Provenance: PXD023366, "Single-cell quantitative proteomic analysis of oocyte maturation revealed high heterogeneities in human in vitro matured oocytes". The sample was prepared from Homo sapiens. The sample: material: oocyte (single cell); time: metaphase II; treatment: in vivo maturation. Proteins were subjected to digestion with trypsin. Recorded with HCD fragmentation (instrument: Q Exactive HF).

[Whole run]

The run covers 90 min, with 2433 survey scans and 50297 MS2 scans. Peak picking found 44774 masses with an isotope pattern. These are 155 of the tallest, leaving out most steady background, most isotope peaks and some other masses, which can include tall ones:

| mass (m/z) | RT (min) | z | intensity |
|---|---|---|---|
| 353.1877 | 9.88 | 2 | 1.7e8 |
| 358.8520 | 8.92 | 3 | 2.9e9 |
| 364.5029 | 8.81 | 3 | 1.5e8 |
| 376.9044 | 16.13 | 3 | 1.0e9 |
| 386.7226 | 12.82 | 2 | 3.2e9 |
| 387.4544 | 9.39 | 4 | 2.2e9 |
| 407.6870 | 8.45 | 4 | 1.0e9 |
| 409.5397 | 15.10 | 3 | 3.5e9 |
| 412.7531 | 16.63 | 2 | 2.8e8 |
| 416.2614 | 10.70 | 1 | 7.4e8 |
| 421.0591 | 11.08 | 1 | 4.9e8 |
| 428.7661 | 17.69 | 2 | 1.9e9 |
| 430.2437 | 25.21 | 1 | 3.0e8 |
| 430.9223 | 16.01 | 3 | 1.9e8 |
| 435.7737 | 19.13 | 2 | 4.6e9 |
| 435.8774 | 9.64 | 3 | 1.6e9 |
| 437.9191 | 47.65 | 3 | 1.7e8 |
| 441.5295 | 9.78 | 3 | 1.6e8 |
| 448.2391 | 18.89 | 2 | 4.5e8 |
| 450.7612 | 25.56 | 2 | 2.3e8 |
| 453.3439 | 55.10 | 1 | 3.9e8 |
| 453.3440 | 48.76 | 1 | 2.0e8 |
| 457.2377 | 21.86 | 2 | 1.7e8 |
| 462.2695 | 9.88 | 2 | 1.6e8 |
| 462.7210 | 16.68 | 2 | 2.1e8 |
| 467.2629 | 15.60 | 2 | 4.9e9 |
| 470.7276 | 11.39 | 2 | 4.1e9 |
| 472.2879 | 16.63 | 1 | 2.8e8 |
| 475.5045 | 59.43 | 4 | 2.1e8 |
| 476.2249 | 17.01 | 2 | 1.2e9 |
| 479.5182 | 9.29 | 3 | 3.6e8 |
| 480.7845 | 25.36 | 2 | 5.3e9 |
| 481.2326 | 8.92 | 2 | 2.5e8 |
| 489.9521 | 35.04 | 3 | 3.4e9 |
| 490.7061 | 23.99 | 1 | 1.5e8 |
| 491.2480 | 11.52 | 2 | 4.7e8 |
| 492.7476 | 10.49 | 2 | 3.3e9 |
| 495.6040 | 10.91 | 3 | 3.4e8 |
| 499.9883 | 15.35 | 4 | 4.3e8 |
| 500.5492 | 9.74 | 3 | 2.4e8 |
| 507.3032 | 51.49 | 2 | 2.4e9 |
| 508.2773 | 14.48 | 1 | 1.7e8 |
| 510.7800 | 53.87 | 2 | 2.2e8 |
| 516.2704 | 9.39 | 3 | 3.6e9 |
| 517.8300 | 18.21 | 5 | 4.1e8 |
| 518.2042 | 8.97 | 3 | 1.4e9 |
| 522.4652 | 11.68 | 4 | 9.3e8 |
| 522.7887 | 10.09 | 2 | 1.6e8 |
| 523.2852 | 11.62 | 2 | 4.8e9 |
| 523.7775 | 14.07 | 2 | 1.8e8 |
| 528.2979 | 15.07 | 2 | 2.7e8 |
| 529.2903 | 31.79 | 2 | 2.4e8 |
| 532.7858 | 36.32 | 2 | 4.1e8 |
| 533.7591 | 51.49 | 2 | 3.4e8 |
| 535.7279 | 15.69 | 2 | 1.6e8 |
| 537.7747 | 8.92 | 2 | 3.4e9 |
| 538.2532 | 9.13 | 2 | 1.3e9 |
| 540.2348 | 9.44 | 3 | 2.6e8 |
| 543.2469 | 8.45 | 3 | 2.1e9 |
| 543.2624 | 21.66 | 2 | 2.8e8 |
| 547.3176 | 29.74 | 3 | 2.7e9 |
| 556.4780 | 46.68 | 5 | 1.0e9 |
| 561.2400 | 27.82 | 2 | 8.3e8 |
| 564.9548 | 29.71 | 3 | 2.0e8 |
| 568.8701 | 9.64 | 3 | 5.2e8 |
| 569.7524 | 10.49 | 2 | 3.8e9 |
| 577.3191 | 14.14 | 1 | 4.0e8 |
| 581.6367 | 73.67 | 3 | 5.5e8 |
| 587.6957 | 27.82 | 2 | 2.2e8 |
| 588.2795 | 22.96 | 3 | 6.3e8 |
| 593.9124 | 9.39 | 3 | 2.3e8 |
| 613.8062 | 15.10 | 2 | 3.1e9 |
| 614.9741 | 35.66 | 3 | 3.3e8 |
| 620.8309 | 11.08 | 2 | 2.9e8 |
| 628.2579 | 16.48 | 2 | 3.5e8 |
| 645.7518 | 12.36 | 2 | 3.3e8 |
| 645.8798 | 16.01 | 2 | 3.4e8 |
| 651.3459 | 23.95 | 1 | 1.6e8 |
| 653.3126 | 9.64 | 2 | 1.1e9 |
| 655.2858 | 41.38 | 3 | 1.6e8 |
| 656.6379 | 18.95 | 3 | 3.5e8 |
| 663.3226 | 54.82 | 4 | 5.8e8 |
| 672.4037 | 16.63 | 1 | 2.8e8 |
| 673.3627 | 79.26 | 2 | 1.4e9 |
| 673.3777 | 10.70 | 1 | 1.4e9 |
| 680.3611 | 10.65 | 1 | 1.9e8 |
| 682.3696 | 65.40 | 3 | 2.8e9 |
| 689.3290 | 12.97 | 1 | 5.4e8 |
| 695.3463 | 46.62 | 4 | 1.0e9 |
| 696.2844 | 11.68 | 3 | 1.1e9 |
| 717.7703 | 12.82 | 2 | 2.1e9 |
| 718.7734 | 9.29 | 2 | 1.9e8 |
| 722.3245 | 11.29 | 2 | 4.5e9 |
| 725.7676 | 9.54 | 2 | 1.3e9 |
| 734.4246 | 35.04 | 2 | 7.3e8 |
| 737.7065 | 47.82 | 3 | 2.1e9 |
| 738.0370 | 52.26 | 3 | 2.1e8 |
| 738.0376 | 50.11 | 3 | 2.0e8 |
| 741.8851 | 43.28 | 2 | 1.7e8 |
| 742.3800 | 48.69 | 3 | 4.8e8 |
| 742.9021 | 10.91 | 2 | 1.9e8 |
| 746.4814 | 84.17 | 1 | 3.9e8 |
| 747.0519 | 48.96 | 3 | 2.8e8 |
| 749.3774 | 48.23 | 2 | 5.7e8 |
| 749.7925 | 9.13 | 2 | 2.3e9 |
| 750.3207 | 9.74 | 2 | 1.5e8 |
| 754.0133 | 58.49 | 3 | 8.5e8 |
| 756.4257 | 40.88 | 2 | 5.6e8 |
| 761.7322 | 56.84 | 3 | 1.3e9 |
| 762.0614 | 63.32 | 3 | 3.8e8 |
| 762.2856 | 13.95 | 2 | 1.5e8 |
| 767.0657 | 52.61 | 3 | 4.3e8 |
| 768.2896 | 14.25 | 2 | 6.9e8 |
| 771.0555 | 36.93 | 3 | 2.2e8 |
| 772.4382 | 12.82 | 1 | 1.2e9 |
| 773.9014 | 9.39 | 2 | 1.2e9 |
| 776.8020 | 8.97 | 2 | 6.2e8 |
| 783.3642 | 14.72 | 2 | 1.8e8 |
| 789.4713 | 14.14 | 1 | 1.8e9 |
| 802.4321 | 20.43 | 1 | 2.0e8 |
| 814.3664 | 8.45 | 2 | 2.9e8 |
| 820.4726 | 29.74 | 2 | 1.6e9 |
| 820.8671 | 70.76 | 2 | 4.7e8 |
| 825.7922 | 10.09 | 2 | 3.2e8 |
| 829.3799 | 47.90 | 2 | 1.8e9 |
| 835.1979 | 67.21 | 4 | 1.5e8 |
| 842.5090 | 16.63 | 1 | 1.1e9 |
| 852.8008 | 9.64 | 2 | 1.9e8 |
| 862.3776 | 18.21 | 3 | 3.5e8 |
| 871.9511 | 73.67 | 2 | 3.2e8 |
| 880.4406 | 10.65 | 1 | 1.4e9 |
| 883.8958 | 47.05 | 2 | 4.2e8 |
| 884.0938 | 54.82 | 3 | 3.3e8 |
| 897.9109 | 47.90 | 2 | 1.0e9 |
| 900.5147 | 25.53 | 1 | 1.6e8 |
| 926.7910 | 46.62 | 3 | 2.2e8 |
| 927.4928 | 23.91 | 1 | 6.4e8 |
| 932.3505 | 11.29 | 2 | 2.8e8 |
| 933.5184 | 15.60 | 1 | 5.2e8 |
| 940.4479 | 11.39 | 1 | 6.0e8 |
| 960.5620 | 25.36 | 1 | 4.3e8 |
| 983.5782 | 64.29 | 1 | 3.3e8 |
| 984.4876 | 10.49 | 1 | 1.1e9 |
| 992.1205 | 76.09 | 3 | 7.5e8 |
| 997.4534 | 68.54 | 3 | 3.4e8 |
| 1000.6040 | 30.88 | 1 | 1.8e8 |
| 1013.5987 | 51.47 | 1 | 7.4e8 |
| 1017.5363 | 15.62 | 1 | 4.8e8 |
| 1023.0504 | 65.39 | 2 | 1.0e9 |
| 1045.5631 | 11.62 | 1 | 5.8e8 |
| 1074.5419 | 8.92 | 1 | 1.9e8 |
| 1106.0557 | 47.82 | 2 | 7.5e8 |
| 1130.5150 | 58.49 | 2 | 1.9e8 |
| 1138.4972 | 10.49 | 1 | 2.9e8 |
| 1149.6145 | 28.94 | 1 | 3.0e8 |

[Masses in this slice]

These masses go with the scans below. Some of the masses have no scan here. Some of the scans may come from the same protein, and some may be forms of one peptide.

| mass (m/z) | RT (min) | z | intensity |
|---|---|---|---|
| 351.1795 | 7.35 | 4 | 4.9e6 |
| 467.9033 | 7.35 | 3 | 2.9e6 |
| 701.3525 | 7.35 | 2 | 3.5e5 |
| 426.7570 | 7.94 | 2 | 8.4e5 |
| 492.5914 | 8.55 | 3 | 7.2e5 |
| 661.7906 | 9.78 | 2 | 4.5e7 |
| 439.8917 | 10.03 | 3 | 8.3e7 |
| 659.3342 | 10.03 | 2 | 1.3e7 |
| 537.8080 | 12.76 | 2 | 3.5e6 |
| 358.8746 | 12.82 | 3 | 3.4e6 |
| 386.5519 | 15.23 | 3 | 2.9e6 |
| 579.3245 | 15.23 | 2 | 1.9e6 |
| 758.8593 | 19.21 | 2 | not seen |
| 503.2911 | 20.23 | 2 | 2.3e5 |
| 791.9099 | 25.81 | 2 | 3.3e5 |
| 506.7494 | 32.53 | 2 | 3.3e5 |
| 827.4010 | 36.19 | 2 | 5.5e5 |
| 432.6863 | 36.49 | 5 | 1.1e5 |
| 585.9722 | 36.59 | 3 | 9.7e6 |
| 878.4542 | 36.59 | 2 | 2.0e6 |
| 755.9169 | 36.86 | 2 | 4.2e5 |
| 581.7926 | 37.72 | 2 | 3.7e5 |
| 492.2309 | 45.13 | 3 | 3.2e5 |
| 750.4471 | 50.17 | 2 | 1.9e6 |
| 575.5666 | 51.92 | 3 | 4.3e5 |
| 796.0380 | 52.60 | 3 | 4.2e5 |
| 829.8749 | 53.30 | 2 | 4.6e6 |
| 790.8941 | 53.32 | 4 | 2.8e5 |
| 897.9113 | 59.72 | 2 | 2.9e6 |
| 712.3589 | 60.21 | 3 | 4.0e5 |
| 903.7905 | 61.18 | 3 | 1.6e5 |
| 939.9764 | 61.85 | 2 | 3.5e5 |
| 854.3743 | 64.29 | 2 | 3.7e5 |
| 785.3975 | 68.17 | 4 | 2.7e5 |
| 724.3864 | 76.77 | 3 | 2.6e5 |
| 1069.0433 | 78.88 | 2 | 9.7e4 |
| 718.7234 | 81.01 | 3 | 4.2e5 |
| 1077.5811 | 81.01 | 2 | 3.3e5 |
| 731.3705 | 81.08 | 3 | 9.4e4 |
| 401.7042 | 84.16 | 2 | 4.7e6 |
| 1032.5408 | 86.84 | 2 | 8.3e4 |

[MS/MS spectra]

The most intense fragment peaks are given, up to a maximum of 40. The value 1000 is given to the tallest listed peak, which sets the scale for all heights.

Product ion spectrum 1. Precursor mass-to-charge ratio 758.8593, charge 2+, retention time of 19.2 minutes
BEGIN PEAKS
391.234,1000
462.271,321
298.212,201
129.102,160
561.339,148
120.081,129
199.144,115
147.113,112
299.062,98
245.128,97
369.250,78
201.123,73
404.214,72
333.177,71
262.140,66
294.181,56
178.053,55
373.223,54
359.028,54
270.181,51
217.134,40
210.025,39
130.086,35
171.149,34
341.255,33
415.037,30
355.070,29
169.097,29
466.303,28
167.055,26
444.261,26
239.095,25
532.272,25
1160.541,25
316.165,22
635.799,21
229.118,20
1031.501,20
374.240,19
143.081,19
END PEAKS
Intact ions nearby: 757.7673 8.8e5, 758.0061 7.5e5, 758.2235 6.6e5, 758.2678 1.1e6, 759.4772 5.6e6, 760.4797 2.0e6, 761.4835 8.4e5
First choice: DIQENDEEAVQVK
Est. probability: 0.90
Peak identities:
147.113 y1
374.240 y3
1031.501 y9
1160.541 y10
229.118 b2
129.102 y1-H2O
130.086 y1-NH3
635.799 y11-H2O++
201.123 a2

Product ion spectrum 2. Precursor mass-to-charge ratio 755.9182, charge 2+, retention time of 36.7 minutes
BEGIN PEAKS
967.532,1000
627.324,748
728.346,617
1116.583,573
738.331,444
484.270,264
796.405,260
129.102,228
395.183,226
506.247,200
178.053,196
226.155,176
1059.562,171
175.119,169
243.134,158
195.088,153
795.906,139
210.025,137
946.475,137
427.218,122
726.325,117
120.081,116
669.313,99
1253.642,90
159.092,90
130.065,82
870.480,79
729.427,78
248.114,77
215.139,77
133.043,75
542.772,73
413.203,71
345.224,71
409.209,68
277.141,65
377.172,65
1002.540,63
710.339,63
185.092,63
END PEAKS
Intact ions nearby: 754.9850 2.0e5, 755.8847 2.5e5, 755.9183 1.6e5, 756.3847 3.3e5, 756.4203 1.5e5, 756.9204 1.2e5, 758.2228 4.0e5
First choice: IETTVPPSGLNLNR
Est. probability: 0.90
Peak identities:
175.119 y1
870.480 y8
967.532 y9
484.270 y9++
243.134 b2
427.218 b4-H2O
215.139 a2

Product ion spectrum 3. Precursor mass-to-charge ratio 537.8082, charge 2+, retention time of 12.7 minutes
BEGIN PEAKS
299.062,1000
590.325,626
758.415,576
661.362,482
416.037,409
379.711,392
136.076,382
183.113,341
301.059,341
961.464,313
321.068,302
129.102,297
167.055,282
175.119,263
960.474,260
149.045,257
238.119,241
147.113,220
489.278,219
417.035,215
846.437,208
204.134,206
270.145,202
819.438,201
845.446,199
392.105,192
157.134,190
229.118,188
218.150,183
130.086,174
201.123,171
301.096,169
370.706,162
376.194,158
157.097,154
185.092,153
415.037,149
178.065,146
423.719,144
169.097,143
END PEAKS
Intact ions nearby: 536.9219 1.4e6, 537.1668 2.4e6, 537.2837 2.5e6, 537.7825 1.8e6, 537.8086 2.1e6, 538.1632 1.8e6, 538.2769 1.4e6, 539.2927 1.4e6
First choice: VRDIAIMTR
Est. probability: 0.90
Peak identities:
175.119 y1
819.438 y7

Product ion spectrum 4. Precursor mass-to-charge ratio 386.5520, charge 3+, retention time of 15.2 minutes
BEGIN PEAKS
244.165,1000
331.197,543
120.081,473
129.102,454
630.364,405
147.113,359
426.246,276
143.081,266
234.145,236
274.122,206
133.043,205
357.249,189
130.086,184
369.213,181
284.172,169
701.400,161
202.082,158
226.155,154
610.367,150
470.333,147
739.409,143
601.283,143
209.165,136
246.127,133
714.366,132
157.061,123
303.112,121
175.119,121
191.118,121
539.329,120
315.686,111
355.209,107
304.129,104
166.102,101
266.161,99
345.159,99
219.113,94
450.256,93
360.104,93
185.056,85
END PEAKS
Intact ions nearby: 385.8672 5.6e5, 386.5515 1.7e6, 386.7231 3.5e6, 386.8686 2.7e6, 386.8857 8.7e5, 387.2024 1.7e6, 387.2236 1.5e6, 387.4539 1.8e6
First choice: LKDEDLLPSK
Est. probability: 0.99
Peak identities:
147.113 y1
234.145 y2
331.197 y3
166.102 y3++
601.283 b5
714.366 b6
129.102 y1-H2O
130.086 y1-NH3
360.104 int(DED)
Likely co-fragmented peptide: AAC(+57.02)LLPK, 2+, precursor 386.72. Ions: b2 143.081, y2 244.165, b3 303.112, y3 357.249, y4 470.333, y5 630.364, y6 701.400

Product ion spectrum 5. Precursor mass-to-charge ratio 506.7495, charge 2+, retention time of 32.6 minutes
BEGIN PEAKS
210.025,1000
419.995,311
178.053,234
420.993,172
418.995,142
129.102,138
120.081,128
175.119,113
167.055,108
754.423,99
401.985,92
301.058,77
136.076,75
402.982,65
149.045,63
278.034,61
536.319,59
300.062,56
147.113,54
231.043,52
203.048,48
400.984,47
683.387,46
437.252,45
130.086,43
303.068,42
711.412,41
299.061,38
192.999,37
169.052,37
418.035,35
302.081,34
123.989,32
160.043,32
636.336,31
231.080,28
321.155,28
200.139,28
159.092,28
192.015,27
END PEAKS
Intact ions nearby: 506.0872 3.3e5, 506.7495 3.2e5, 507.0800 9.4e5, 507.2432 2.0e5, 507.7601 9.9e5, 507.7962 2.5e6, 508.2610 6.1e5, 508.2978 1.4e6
First choice: M(+15.99)E(-18.01)AFVVYR
Est. probability: 0.75
Peak identities:
175.119 y1
437.252 y3
536.319 y4
683.387 y5
754.423 y6
321.155 y2-NH3
231.080 a2
120.081 immonium F
136.076 immonium Y

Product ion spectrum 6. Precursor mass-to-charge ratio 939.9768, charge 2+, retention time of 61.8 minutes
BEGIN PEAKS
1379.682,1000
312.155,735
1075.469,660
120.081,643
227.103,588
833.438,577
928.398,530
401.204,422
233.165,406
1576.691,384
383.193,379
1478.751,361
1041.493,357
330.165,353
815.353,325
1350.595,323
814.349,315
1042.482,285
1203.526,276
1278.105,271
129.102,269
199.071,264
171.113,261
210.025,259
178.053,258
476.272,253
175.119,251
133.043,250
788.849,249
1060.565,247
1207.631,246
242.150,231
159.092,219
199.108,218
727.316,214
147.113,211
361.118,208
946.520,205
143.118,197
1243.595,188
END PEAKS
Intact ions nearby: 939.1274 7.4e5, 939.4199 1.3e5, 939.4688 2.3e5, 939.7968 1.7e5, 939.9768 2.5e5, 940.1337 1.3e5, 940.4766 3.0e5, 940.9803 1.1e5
First choice: ESLAVGDFNLGSNVSLEK
Est. probability: 0.99
Peak identities:
147.113 y1
476.272 y4
833.438 y8
946.520 y9
1060.565 y10
1207.631 y11
1379.682 y13
1478.751 y14
330.165 b3
401.204 b4
129.102 y1-H2O
199.071 b2-H2O
312.155 b3-H2O
383.193 b4-H2O
143.118 int(AV-CO)
171.113 int(AV)
120.081 immonium F

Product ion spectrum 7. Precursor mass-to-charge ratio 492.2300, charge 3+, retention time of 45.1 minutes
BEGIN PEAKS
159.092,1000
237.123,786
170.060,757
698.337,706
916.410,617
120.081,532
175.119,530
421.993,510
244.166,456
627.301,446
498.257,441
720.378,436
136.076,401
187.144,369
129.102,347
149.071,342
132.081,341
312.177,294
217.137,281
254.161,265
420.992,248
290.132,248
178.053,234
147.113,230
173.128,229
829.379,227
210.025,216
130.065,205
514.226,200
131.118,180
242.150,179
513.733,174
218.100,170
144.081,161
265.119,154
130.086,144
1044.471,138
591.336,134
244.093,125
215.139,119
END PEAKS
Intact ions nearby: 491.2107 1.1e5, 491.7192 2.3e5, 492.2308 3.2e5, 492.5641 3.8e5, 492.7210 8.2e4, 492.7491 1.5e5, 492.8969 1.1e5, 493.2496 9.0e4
First choice: WMLQSMAEWHR
Est. probability: 0.99
Peak identities:
175.119 y1
312.177 y2
498.257 y3
627.301 y4
698.337 y5
829.379 y6
916.410 y7
1044.471 y8
513.733 y8-H2O++
514.226 y8-NH3++
290.132 a2
159.092 immonium W

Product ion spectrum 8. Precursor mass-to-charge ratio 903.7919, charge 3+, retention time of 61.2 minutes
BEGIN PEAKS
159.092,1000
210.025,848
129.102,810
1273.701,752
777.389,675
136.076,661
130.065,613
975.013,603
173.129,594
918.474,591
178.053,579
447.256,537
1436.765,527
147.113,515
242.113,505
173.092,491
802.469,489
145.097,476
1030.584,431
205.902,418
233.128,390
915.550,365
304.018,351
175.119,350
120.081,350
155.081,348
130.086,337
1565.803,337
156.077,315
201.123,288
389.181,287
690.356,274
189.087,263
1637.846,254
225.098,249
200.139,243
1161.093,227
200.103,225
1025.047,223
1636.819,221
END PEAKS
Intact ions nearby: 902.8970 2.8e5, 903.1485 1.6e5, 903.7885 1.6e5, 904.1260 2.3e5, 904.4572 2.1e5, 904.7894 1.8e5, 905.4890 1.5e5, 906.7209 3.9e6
First choice: ATSEDGTVIAQAEYGSVDIGEEVLKK
Est. probability: 0.90
Peak identities:
147.113 y1
802.469 y7
915.550 y8
1030.584 y9
1273.701 y12
1436.765 y13
1565.803 y14
918.474 y17++
975.013 y18++
1161.093 y22++
173.092 b2
129.102 y1-H2O
130.086 y1-NH3
155.081 b2-H2O
242.113 b3-H2O
145.097 a2
173.129 int(TV-CO)
189.087 int(TS)
200.103 int(AQ)
201.123 int(TV)
136.076 immonium Y

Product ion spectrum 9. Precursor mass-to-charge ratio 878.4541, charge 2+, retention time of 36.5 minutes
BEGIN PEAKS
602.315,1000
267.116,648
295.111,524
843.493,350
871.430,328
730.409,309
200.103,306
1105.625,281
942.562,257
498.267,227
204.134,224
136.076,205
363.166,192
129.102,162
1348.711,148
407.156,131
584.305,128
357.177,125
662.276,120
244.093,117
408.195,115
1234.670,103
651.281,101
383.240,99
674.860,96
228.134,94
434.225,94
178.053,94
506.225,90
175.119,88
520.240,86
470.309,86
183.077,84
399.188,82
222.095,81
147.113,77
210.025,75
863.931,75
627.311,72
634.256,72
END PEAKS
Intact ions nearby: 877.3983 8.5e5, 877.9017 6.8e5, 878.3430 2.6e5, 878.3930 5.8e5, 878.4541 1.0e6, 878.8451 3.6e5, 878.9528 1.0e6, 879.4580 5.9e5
First choice: MYLNEYVLKPATEGK
Est. probability: 0.99
Peak identities:
147.113 y1
204.134 y2
434.225 y4
602.315 y6
730.409 y7
843.493 y8
942.562 y9
1105.625 y10
1234.670 y11
1348.711 y12
674.860 y12++
295.111 b2
408.195 b3
651.281 b5
129.102 y1-H2O
584.305 y6-H2O
634.256 b5-NH3
267.116 a2
228.134 int(LN)
244.093 int(NE)
357.177 int(LNE)
399.188 int(PATE)
407.156 int(NEY)
506.225 int(NEYV)
520.240 int(YLNE)
136.076 immonium Y

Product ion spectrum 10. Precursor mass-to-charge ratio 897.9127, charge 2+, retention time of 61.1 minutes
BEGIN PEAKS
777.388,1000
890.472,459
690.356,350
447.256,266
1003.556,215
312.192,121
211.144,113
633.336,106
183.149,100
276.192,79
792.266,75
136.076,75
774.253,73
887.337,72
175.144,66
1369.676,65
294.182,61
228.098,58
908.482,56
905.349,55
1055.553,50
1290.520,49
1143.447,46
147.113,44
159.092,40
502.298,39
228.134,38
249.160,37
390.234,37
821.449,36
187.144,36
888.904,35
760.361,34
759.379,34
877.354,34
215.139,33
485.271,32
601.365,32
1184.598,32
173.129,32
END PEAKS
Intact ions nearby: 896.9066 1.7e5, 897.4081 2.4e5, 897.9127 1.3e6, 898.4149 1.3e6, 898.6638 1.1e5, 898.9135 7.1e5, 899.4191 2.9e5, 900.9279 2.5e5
First choice: IYGGLFSEDQC(+57.02)WYR selected as M+1
Est. probability: 0.60
Peak identities:
1143.447 y8
1290.520 y9
633.336 b6-H2O
249.160 a2
888.904 precursor-NH3++
136.076 immonium Y
159.092 immonium W

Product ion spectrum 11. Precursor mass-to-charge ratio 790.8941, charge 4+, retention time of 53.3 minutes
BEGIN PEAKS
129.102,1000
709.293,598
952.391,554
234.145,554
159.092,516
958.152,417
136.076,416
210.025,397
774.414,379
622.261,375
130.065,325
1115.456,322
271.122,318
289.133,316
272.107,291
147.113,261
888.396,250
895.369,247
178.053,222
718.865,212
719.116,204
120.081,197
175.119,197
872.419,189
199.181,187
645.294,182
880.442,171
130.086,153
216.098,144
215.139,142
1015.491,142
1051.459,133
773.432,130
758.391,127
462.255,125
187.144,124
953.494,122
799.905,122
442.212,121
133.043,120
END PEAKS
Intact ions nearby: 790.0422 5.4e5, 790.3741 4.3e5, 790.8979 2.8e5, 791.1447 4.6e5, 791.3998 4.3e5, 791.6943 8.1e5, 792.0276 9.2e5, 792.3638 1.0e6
First choice: C(+57.02)KPPLSSPILELHSEDTLQMDGHILDSK
Est. probability: 0.60
Peak identities:
147.113 y1
234.145 y2
462.255 y4
1015.491 y9
958.152 y26+++
718.865 y26++++
289.133 b2
129.102 y1-H2O
130.086 y1-NH3
271.122 b2-H2O
272.107 b2-NH3
133.043 a1
719.116 y26++++ iso1
Likely co-fragmented peptide: LTESPC(+57.02)ALVASQYGWSGNM(+15.99)ER, 3+, precursor 791.36. Ions: y1 175.119, b2 215.139, y5 622.261, y6 709.293, b8 872.419, y7 895.369, y8 952.391, y9 1115.456

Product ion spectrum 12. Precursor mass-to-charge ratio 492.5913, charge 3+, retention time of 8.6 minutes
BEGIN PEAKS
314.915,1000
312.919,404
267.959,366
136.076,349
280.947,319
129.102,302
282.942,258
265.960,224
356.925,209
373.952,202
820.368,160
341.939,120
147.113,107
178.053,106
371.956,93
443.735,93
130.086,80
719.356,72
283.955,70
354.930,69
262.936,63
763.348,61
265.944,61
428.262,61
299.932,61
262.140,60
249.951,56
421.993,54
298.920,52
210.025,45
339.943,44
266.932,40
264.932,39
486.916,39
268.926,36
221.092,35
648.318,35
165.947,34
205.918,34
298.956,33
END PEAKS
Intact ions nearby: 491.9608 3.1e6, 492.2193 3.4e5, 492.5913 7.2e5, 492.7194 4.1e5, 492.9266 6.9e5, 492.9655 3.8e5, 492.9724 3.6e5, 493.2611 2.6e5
First choice: KEEEIKTENLDK
Est. probability: 0.90
Peak identities:
147.113 y1
262.140 y2
719.356 y6
129.102 y1-H2O
130.086 y1-NH3
486.916 precursor-NH3+++

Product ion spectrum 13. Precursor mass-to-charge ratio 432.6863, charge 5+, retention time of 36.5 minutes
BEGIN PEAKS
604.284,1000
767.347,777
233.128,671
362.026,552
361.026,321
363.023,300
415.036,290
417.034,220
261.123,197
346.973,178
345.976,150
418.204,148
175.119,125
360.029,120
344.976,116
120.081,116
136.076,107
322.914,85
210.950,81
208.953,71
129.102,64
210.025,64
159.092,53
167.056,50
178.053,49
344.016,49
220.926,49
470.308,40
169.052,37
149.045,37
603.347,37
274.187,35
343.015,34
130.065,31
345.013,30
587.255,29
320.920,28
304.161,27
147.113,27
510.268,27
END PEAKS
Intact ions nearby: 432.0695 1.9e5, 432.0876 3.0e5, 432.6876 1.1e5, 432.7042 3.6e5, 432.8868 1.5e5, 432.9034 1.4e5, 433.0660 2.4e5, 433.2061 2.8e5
First choice: no peptide assigned

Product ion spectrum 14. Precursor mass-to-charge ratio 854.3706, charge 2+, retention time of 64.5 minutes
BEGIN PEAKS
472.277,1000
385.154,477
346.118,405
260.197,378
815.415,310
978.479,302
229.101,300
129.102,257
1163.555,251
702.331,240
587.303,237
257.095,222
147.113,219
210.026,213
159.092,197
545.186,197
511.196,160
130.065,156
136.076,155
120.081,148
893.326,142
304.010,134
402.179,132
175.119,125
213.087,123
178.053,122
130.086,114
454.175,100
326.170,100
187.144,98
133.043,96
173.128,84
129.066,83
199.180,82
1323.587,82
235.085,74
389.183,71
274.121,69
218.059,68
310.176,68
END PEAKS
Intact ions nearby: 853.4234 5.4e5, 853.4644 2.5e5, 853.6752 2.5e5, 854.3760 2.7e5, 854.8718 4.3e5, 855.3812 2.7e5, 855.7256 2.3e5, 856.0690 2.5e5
First choice: C(+39.99)IQC(+57.02)GQYLDDPDLK
Est. probability: 0.75
Peak identities:
147.113 y1
260.197 y2
472.277 y4
587.303 y5
702.331 y6
815.415 y7
978.479 y8
1163.555 y10
1323.587 y11
257.095 b2
385.154 b3
545.186 b4
893.326 b7
129.102 y1-H2O
130.086 y1-NH3
229.101 a2
213.087 int(DP)
218.059 int(C(+57.02)G)
326.170 int(PDL)
346.118 int(QC(+57.02)G)
402.179 int(IQC(+57.02))
133.043 immonium C(cam)
136.076 immonium Y

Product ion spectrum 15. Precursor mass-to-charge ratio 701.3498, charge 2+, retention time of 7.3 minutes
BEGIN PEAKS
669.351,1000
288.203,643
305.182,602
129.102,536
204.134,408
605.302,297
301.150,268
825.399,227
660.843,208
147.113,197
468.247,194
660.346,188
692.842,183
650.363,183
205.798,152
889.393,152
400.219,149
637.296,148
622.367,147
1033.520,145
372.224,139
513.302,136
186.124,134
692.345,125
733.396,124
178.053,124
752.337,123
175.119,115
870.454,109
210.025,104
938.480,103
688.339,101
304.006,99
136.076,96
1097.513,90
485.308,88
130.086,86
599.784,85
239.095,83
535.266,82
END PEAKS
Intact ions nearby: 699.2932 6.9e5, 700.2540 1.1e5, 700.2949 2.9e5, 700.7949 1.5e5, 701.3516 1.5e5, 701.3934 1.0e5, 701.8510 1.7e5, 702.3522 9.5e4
First choice: KGDVLHM(+15.99)HYTGK
Est. probability: 0.99
Peak identities:
147.113 y1
204.134 y2
305.182 y3
468.247 y4
605.302 y5
752.337 y6
889.393 y7
637.296 y11++
186.124 b2
301.150 b3
400.219 b4
513.302 b5
650.363 b6
1097.513 b9
599.784 b10++
129.102 y1-H2O
130.086 y1-NH3
688.339 y6-CH4SO
825.399 y7-CH4SO
938.480 y8-CH4SO
733.396 b7-CH4SO
870.454 b8-CH4SO
1033.520 b9-CH4SO
372.224 a4
485.308 a5
622.367 a6
669.351 precursor-CH4SO++
692.345 precursor-H2O++
692.842 precursor-NH3++
136.076 immonium Y

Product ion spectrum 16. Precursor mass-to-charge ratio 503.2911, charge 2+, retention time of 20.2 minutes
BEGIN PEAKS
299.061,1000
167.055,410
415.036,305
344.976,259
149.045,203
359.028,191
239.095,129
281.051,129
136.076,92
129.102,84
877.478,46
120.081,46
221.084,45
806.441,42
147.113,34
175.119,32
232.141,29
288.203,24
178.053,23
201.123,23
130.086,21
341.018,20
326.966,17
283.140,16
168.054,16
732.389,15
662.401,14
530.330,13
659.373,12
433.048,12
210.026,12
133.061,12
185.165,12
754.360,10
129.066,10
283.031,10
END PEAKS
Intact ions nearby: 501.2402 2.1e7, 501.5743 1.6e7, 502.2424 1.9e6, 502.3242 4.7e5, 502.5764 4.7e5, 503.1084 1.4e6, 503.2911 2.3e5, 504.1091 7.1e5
First choice: KAFEIELR
Est. probability: 0.90
Peak identities:
175.119 y1
288.203 y2
530.330 y4
659.373 y5
806.441 y6
877.478 y7
120.081 immonium F

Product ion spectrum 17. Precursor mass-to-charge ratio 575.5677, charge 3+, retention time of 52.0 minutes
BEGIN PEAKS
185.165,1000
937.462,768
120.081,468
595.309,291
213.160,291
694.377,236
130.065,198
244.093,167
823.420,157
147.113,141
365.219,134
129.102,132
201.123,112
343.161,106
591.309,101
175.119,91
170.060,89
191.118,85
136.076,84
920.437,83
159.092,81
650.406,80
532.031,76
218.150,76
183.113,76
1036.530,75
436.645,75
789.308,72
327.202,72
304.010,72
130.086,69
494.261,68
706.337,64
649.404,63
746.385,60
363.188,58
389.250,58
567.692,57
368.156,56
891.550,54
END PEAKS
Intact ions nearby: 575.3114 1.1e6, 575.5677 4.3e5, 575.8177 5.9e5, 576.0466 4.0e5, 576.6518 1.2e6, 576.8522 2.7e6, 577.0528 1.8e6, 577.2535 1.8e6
First choice: FAMEPEEFDSDTLR + a potassium ion in place of a proton (+37.956 Da) (site open)
Est. probability: 0.40
Peak identities:
175.119 y1
389.250 y3
591.309 y5
706.337 y6
789.308 y13++
191.118 a2
120.081 immonium F

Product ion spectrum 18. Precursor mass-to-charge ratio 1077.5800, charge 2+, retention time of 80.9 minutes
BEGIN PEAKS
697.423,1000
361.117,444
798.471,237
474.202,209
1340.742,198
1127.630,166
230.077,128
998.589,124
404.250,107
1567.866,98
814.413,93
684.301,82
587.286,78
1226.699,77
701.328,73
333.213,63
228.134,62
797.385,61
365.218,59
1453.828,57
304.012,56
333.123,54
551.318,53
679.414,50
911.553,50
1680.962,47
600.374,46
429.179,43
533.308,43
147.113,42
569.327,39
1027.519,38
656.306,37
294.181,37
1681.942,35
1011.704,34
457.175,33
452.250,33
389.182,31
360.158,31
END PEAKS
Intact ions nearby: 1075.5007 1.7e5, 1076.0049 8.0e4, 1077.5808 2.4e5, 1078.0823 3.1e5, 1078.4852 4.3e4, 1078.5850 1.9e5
First choice: NDMLLNINVESLTPPVASVK
Est. probability: 0.99
Peak identities:
147.113 y1
333.213 y3
404.250 y4
600.374 y6
697.423 y7
798.471 y8
911.553 y9
998.589 y10
1127.630 y11
1226.699 y12
1340.742 y13
1453.828 y14
1567.866 y15
1680.962 y16
230.077 b2
361.117 b3
474.202 b4
587.286 b5
701.328 b6
814.413 b7
1027.519 b9
679.414 y7-H2O
457.175 b4-NH3
684.301 b6-NH3
797.385 b7-NH3
333.123 a3
228.134 int(LN)
294.181 int(PPV)
360.158 int(DML)
365.218 int(PPVA)
452.250 int(PPVAS)
551.318 int(PPVASV)

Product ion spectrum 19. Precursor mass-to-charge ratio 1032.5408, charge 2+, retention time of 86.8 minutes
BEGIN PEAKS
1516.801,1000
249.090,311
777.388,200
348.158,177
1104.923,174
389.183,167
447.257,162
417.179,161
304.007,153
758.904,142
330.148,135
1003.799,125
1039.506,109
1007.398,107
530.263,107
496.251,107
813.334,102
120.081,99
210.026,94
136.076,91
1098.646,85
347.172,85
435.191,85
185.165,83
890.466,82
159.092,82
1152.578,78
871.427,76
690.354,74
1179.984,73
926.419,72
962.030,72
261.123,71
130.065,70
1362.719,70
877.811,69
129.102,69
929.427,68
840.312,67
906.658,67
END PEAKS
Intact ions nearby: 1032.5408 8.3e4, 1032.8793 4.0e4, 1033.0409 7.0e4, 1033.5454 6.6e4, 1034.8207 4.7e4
First choice: M(+15.99)TVSLPGPILLLSDDSSFR
Est. probability: 0.99
Peak identities:
496.251 y4
813.334 y7
926.419 y8
1039.506 y9
1152.578 y10
1362.719 y12
1516.801 y14
758.904 y14++
249.090 b2
348.158 b3
435.191 b4
330.148 b3-H2O
417.179 b4-H2O
530.263 b5-H2O
120.081 immonium F

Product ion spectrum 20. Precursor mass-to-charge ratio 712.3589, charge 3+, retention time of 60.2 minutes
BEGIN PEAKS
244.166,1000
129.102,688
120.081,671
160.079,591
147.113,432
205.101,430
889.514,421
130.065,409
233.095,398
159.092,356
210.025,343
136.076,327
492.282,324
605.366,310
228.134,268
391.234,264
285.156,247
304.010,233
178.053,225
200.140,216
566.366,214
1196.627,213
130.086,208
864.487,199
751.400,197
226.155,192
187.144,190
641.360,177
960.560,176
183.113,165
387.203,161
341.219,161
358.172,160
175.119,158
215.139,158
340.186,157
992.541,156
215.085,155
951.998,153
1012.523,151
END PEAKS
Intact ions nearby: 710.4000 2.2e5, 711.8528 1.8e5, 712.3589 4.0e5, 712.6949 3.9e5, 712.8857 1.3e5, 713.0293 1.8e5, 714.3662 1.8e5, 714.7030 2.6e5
First choice: MTLDLKDENDAGNLITFPK
Est. probability: 0.90
Peak identities:
147.113 y1
244.166 y2
391.234 y3
492.282 y4
605.366 y5
889.514 y8
960.560 y9
951.998 y17++
233.095 b2
129.102 y1-H2O
130.086 y1-NH3
226.155 y2-H2O
215.085 b2-H2O
205.101 a2
187.144 int(TL-CO)
200.140 int(NL-CO)
215.139 int(TL)
228.134 int(NL)
285.156 int(GNL)
341.219 int(NLI)
120.081 immonium F

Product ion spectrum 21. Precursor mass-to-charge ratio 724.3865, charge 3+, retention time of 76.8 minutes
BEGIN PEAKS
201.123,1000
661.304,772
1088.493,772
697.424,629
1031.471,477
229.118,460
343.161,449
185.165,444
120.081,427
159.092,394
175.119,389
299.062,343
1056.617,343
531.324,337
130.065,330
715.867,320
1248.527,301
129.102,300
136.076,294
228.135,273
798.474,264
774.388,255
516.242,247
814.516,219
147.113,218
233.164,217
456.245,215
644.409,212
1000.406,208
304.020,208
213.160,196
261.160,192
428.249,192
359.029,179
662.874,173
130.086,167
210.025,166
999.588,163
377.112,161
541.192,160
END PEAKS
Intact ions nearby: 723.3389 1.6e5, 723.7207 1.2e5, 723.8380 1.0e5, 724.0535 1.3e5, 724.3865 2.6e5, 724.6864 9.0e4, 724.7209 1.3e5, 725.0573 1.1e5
First choice: NDM(+15.99)LLNINVESLTPPVASVK selected as M+1
Est. probability: 0.55
Peak identities:
147.113 y1
697.424 y7
798.474 y8
377.112 b3
129.102 y1-H2O
130.086 y1-NH3

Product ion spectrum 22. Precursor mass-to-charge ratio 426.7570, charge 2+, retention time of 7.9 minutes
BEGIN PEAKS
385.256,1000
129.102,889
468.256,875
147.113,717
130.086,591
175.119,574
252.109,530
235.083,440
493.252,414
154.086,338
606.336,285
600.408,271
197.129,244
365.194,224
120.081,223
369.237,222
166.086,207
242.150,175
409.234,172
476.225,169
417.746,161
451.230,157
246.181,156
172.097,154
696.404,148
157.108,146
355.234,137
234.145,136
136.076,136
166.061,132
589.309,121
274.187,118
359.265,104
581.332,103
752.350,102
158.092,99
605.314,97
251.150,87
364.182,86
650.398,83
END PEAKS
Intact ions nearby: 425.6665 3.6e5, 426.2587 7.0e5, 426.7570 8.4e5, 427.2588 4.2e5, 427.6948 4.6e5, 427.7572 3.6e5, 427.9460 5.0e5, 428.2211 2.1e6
First choice: NHIQLVK selected as M+1
Est. probability: 0.90
Other candidates: RPVDPIR (0.05)
Peak identities (first sequence):
147.113 y1
246.181 y2
359.265 y3
600.408 y5
369.237 y6++
252.109 b2
365.194 b3
493.252 b4
606.336 b5
129.102 y1-H2O
130.086 y1-NH3
235.083 b2-NH3
476.225 b4-NH3
589.309 b5-NH3
417.746 precursor-NH3++
355.234 int(IQL)

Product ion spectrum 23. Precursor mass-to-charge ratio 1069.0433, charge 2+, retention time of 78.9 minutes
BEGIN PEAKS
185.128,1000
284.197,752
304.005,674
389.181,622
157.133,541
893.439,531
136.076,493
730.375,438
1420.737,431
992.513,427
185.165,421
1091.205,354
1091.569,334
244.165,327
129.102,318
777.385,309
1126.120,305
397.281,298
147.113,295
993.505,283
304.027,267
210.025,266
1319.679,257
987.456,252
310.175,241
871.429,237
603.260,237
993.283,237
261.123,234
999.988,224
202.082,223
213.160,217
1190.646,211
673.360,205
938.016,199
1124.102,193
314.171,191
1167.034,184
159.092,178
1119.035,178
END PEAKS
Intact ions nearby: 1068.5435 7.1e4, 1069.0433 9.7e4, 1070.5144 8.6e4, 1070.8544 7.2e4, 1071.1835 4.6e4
First choice: ALESSDLTEVVVYGSYLYK selected as M+1
Est. probability: 0.99
Peak identities:
147.113 y1
310.175 y2
673.360 y5
730.375 y6
893.439 y7
992.513 y8
1091.569 y9
1190.646 y10
1319.679 y11
1420.737 y12
185.128 b2
314.171 b3
603.260 b6
129.102 y1-H2O
157.133 a2
136.076 immonium Y

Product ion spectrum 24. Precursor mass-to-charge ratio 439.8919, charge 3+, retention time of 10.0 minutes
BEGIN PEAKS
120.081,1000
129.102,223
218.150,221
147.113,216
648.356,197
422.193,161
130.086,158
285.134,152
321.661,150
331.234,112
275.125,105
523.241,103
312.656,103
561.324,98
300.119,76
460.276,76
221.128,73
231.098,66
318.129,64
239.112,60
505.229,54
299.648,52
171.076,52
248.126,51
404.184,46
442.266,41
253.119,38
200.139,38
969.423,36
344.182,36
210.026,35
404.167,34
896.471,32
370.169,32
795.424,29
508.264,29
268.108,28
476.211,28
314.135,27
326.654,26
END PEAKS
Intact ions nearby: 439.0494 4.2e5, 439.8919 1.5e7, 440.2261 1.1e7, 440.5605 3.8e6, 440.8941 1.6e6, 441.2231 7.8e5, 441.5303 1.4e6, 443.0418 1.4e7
First choice: FHHTFSTEIAK
Est. probability: 0.99
Peak identities:
147.113 y1
218.150 y2
331.234 y3
460.276 y4
561.324 y5
648.356 y6
795.424 y7
896.471 y8
285.134 b2
422.193 b3
523.241 b4
129.102 y1-H2O
130.086 y1-NH3
200.139 y2-H2O
442.266 y4-H2O
508.264 y9-H2O++
404.184 b3-H2O
505.229 b4-H2O
253.119 b4-H2O++
326.654 b5-H2O++
370.169 b6-H2O++
969.423 b8-H2O
231.098 int(TE)
239.112 int(HT)
275.125 int(HH)
300.119 int(STE-H2O)
318.129 int(STE)
344.182 int(TEI)
120.081 immonium F

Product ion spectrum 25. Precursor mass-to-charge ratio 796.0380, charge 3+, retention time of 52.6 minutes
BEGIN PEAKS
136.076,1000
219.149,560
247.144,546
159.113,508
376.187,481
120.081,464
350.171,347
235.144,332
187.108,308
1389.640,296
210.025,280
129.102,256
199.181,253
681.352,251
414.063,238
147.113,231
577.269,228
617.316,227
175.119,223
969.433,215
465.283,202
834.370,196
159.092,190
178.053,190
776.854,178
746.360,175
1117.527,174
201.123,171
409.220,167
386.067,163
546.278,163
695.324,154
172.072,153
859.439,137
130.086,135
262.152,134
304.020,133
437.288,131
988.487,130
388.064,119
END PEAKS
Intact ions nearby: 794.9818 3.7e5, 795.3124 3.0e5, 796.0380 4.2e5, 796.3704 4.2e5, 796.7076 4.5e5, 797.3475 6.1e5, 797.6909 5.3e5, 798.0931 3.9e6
First choice: SVYVGNVDYGGSAEELEAHFSR
Est. probability: 0.99
Peak identities:
175.119 y1
262.152 y2
409.220 y3
546.278 y4
617.316 y5
746.360 y6
859.439 y7
988.487 y8
1117.527 y9
1389.640 y13
695.324 y13++
776.854 y14++
834.370 y15++
969.433 y18++
187.108 b2
350.171 b3
159.113 a2
172.072 int(GN)
120.081 immonium F
136.076 immonium Y

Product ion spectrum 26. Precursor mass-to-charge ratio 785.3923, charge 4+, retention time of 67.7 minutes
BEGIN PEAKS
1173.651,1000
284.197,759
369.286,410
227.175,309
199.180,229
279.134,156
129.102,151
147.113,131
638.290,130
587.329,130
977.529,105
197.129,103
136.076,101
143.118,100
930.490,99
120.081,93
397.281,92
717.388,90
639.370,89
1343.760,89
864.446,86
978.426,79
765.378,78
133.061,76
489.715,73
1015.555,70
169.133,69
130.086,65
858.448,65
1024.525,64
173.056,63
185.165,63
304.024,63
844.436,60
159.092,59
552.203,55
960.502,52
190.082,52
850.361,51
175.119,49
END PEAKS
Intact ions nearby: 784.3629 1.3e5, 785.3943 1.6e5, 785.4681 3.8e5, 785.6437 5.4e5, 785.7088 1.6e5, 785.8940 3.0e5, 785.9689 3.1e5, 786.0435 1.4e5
First choice: SGEHLNPDQLEAVEKYEEVLHNLEFAK
Est. probability: 0.60
Peak identities:
147.113 y1
858.448 y7
1024.525 y17++
638.290 b6
850.361 b8
978.426 b9
489.715 b9++
129.102 y1-H2O
130.086 y1-NH3
120.081 immonium F
136.076 immonium Y
Likely co-fragmented peptide: ILGIPVIVTEQYPK, 2+, precursor 785.47. Ions: b2 227.175, b3 284.197, b4 397.281, y6 765.378, y7 864.446, y8 977.529, y10 1173.651, y12 1343.760

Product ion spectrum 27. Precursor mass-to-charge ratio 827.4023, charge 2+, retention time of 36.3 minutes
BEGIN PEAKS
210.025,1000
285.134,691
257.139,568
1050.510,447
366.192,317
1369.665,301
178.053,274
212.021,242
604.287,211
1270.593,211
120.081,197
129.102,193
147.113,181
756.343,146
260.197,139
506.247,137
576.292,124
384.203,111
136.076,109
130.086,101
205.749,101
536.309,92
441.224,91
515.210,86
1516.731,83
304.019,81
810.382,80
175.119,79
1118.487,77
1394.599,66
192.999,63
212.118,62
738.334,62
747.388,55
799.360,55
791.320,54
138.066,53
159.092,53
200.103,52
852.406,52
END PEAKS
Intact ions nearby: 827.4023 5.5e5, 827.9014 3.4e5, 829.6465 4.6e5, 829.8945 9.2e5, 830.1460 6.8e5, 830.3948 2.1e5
First choice: HFVGYPTNSDFELK
Est. probability: 0.99
Peak identities:
147.113 y1
260.197 y2
536.309 y4
852.406 y7
1050.510 y9
1270.593 y11
1369.665 y12
1516.731 y13
285.134 b2
384.203 b3
441.224 b4
604.287 b5
1118.487 b10
1394.599 b12
129.102 y1-H2O
130.086 y1-NH3
366.192 b3-H2O
257.139 a2
576.292 a5
515.210 int(PTNSD)
120.081 immonium F
136.076 immonium Y

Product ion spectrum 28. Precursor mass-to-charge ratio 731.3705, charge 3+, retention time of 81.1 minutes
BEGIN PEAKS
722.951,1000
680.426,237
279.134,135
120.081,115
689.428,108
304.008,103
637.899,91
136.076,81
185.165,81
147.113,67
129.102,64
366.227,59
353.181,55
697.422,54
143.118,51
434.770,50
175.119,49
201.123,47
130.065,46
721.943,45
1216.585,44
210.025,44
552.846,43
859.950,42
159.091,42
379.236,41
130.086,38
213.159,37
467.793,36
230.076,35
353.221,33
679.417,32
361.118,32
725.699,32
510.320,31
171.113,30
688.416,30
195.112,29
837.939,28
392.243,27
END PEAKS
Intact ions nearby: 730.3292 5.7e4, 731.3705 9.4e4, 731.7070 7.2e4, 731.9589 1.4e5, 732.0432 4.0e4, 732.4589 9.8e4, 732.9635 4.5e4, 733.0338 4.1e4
First choice: NDMLLNINVESLTPPVASVK plus a calcium ion in place of two protons (+37.947 Da), site not determined
Est. probability: 0.40
Peak identities:
147.113 y1
697.422 y7
859.950 y16++
230.076 b2
361.118 b3
129.102 y1-H2O
130.086 y1-NH3
679.417 y7-H2O
725.699 precursor-NH3+++

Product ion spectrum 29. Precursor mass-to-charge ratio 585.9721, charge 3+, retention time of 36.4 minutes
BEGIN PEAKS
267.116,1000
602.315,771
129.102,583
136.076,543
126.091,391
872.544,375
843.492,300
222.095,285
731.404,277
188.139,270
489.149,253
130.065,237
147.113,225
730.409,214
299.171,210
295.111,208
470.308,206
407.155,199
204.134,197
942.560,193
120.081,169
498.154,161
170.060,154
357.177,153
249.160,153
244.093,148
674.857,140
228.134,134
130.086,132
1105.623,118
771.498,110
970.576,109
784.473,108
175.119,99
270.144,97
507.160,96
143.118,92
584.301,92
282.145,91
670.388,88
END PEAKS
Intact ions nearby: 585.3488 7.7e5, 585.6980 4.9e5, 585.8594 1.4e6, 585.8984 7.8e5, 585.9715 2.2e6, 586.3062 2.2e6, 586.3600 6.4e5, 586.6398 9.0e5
Same neutral mass as scan 9, at another charge and at about the same time. The peaks in common include scan 9's y1, y2, y6, y7, y8, y9, y10 and y12++.
First choice: MYLNEYVLKPATEGK
Est. probability: 0.99
Peak identities:
147.113 y1
204.134 y2
602.315 y6
730.409 y7
843.492 y8
942.560 y9
1105.623 y10
674.857 y12++
731.404 y13++
295.111 b2
129.102 y1-H2O
130.086 y1-NH3
584.301 y6-H2O
267.116 a2
228.134 int(LN)
244.093 int(NE)
270.144 int(PAT)
357.177 int(LNE)
407.155 int(NEY)
136.076 immonium Y

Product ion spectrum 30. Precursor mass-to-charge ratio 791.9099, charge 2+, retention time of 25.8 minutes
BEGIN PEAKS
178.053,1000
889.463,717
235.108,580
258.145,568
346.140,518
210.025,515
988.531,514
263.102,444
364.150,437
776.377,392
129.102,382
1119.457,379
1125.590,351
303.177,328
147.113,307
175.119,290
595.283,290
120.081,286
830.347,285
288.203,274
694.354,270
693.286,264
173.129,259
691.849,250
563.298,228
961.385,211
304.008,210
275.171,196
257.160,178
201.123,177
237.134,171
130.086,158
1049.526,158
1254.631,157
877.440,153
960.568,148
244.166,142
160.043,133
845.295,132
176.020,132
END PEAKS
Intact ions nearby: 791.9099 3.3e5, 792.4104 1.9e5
First choice: SLGAEHVITEEELR
Est. probability: 0.99
Peak identities:
175.119 y1
288.203 y2
776.377 y6
889.463 y7
988.531 y8
1125.590 y9
563.298 y9++
1254.631 y10
691.849 y12++
201.123 b2
258.145 b3
595.283 b6
694.354 b7
173.129 a2

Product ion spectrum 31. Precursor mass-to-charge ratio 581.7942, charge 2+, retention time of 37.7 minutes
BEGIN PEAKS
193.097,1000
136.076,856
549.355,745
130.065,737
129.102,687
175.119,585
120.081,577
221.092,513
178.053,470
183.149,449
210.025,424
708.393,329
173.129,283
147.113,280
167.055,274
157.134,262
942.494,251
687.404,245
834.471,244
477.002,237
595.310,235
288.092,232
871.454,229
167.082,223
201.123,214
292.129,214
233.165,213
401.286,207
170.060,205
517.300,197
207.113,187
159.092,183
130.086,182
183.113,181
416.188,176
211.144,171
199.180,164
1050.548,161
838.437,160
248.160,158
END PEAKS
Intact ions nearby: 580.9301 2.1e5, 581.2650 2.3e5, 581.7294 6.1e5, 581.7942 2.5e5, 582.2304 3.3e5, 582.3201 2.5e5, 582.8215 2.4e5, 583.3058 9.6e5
First choice: GYAYIEFATK
Est. probability: 0.99
Peak identities:
147.113 y1
248.160 y2
595.310 y5
708.393 y6
871.454 y7
942.494 y8
221.092 b2
292.129 b3
129.102 y1-H2O
130.086 y1-NH3
193.097 a2
120.081 immonium F
136.076 immonium Y
Likely co-fragmented peptide: LSEFGLIQEK, 2+, precursor 582.32. Ions: b2 201.123, y4 517.300, y6 687.404, y7 834.471, y9 1050.548

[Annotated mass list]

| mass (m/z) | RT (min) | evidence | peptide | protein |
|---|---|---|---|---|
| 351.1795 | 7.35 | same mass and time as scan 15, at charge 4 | KGDVLHM(+15.99)HYTGK | FKBP2 |
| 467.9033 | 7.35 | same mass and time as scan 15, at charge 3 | KGDVLHM(+15.99)HYTGK | FKBP2 |
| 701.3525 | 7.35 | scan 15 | KGDVLHM(+15.99)HYTGK | FKBP2 |
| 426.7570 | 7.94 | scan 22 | NHIQLVK selected as M+1 | DIABLO |
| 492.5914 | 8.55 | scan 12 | KEEEIKTENLDK | STK31 |
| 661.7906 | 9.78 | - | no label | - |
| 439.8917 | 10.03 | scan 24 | FHHTFSTEIAK | PDIA4 |
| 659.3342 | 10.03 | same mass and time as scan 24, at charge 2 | FHHTFSTEIAK | PDIA4 |
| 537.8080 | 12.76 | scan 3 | VRDIAIMTR | ATAD3C |
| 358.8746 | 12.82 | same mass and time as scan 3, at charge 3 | VRDIAIMTR | ATAD3C |
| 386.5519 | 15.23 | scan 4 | LKDEDLLPSK | LCMT1 |
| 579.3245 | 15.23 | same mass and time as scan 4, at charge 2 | LKDEDLLPSK | LCMT1 |
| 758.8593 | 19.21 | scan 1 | DIQENDEEAVQVK | PSMD11 |
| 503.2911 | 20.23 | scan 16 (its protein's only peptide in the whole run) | KAFEIELR | GIPC2 (rests on one peptide) |
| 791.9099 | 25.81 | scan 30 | SLGAEHVITEEELR | MECR |
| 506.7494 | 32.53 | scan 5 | M(+15.99)E(-18.01)AFVVYR (uncertain) | PTGR1, if the peptide is right |
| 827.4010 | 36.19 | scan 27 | HFVGYPTNSDFELK | PTGR1 |
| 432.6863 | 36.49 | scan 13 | no label | - |
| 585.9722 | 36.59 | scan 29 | MYLNEYVLKPATEGK | ATAD3C |
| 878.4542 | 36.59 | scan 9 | MYLNEYVLKPATEGK | ATAD3C |
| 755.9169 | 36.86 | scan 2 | IETTVPPSGLNLNR | DNMT1 |
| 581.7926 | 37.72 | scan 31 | GYAYIEFATK | PABPN1L |
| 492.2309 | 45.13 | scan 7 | WMLQSMAEWHR | DPPA5 |
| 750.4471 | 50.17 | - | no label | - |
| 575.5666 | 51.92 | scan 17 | FAMEPEEFDSDTLR and a potassium ion in place of a proton (+37.956 Da), position not fixed by the fragments (only a guess) | PDIA4, if the peptide is right |
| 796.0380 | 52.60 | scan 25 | SVYVGNVDYGGSAEELEAHFSR | PABPN1L |
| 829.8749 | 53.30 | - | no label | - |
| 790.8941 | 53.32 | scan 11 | C(+57.02)KPPLSSPILELHSEDTLQMDGHILDSK (uncertain) | LCMT1, if the peptide is right |
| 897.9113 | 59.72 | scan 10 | IYGGLFSEDQC(+57.02)WYR selected as M+1 (uncertain) | STK31, if the peptide is right |
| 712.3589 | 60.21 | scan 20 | MTLDLKDENDAGNLITFPK | STK31 |
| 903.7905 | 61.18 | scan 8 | ATSEDGTVIAQAEYGSVDIGEEVLKK | STK31 |
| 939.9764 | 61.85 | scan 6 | ESLAVGDFNLGSNVSLEK | STK31 |
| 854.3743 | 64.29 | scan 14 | C(+39.99)IQC(+57.02)GQYLDDPDLK (uncertain) | DNMT1, if the peptide is right |
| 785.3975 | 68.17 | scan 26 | SGEHLNPDQLEAVEKYEEVLHNLEFAK (uncertain) | CAPRIN2, if the peptide is right |
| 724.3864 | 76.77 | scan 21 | NDM(+15.99)LLNINVESLTPPVASVK selected as M+1 (uncertain) | ZP2, if the peptide is right |
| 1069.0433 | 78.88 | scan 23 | ALESSDLTEVVVYGSYLYK selected as M+1 | DPPA5 |
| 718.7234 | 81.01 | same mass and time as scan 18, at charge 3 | NDMLLNINVESLTPPVASVK | ZP2 |
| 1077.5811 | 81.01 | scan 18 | NDMLLNINVESLTPPVASVK | ZP2 |
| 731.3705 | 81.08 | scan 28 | NDMLLNINVESLTPPVASVK with a calcium ion in place of two protons (+37.947 Da); the site is not settled (only a guess) | ZP2, if the peptide is right |
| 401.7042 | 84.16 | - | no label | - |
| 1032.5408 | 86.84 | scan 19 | M(+15.99)TVSLPGPILLLSDDSSFR | ZP2 |

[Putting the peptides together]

- Scans 3, 9 and 29: 2 peptides of ATPase family AAA domain-containing protein 3C (ATAD3C, Q5T2N8). These scans cover residues 153-161 and 312-326 of its 411 residues.
- Scans 6, 8, 12 and 20: 4 peptides of Serine/threonine-protein kinase 31 (STK31, Q9BXU1). These scans cover residues 181-206, 263-299 and 994-1005 of its 1019 residues. Scan 10 may belong here too.
- Scans 7 and 23: 2 peptides of Developmental pluripotency-associated 5 protein (DPPA5, A6NC42). These scans cover residues 59-77 and 82-92 of its 116 residues.
- Scans 18 and 19: 2 peptides of Zona pellucida sperm-binding protein 2 (ZP2, Q05996). These scans cover residues 470-489 and 652-670 of its 745 residues. Scans 21 and 28 may belong here too.
- Scans 25 and 31: 2 peptides of Embryonic polyadenylate-binding protein 2 (PABPN1L, A6NDY0). These scans cover residues 148-169 and 189-198 of its 278 residues.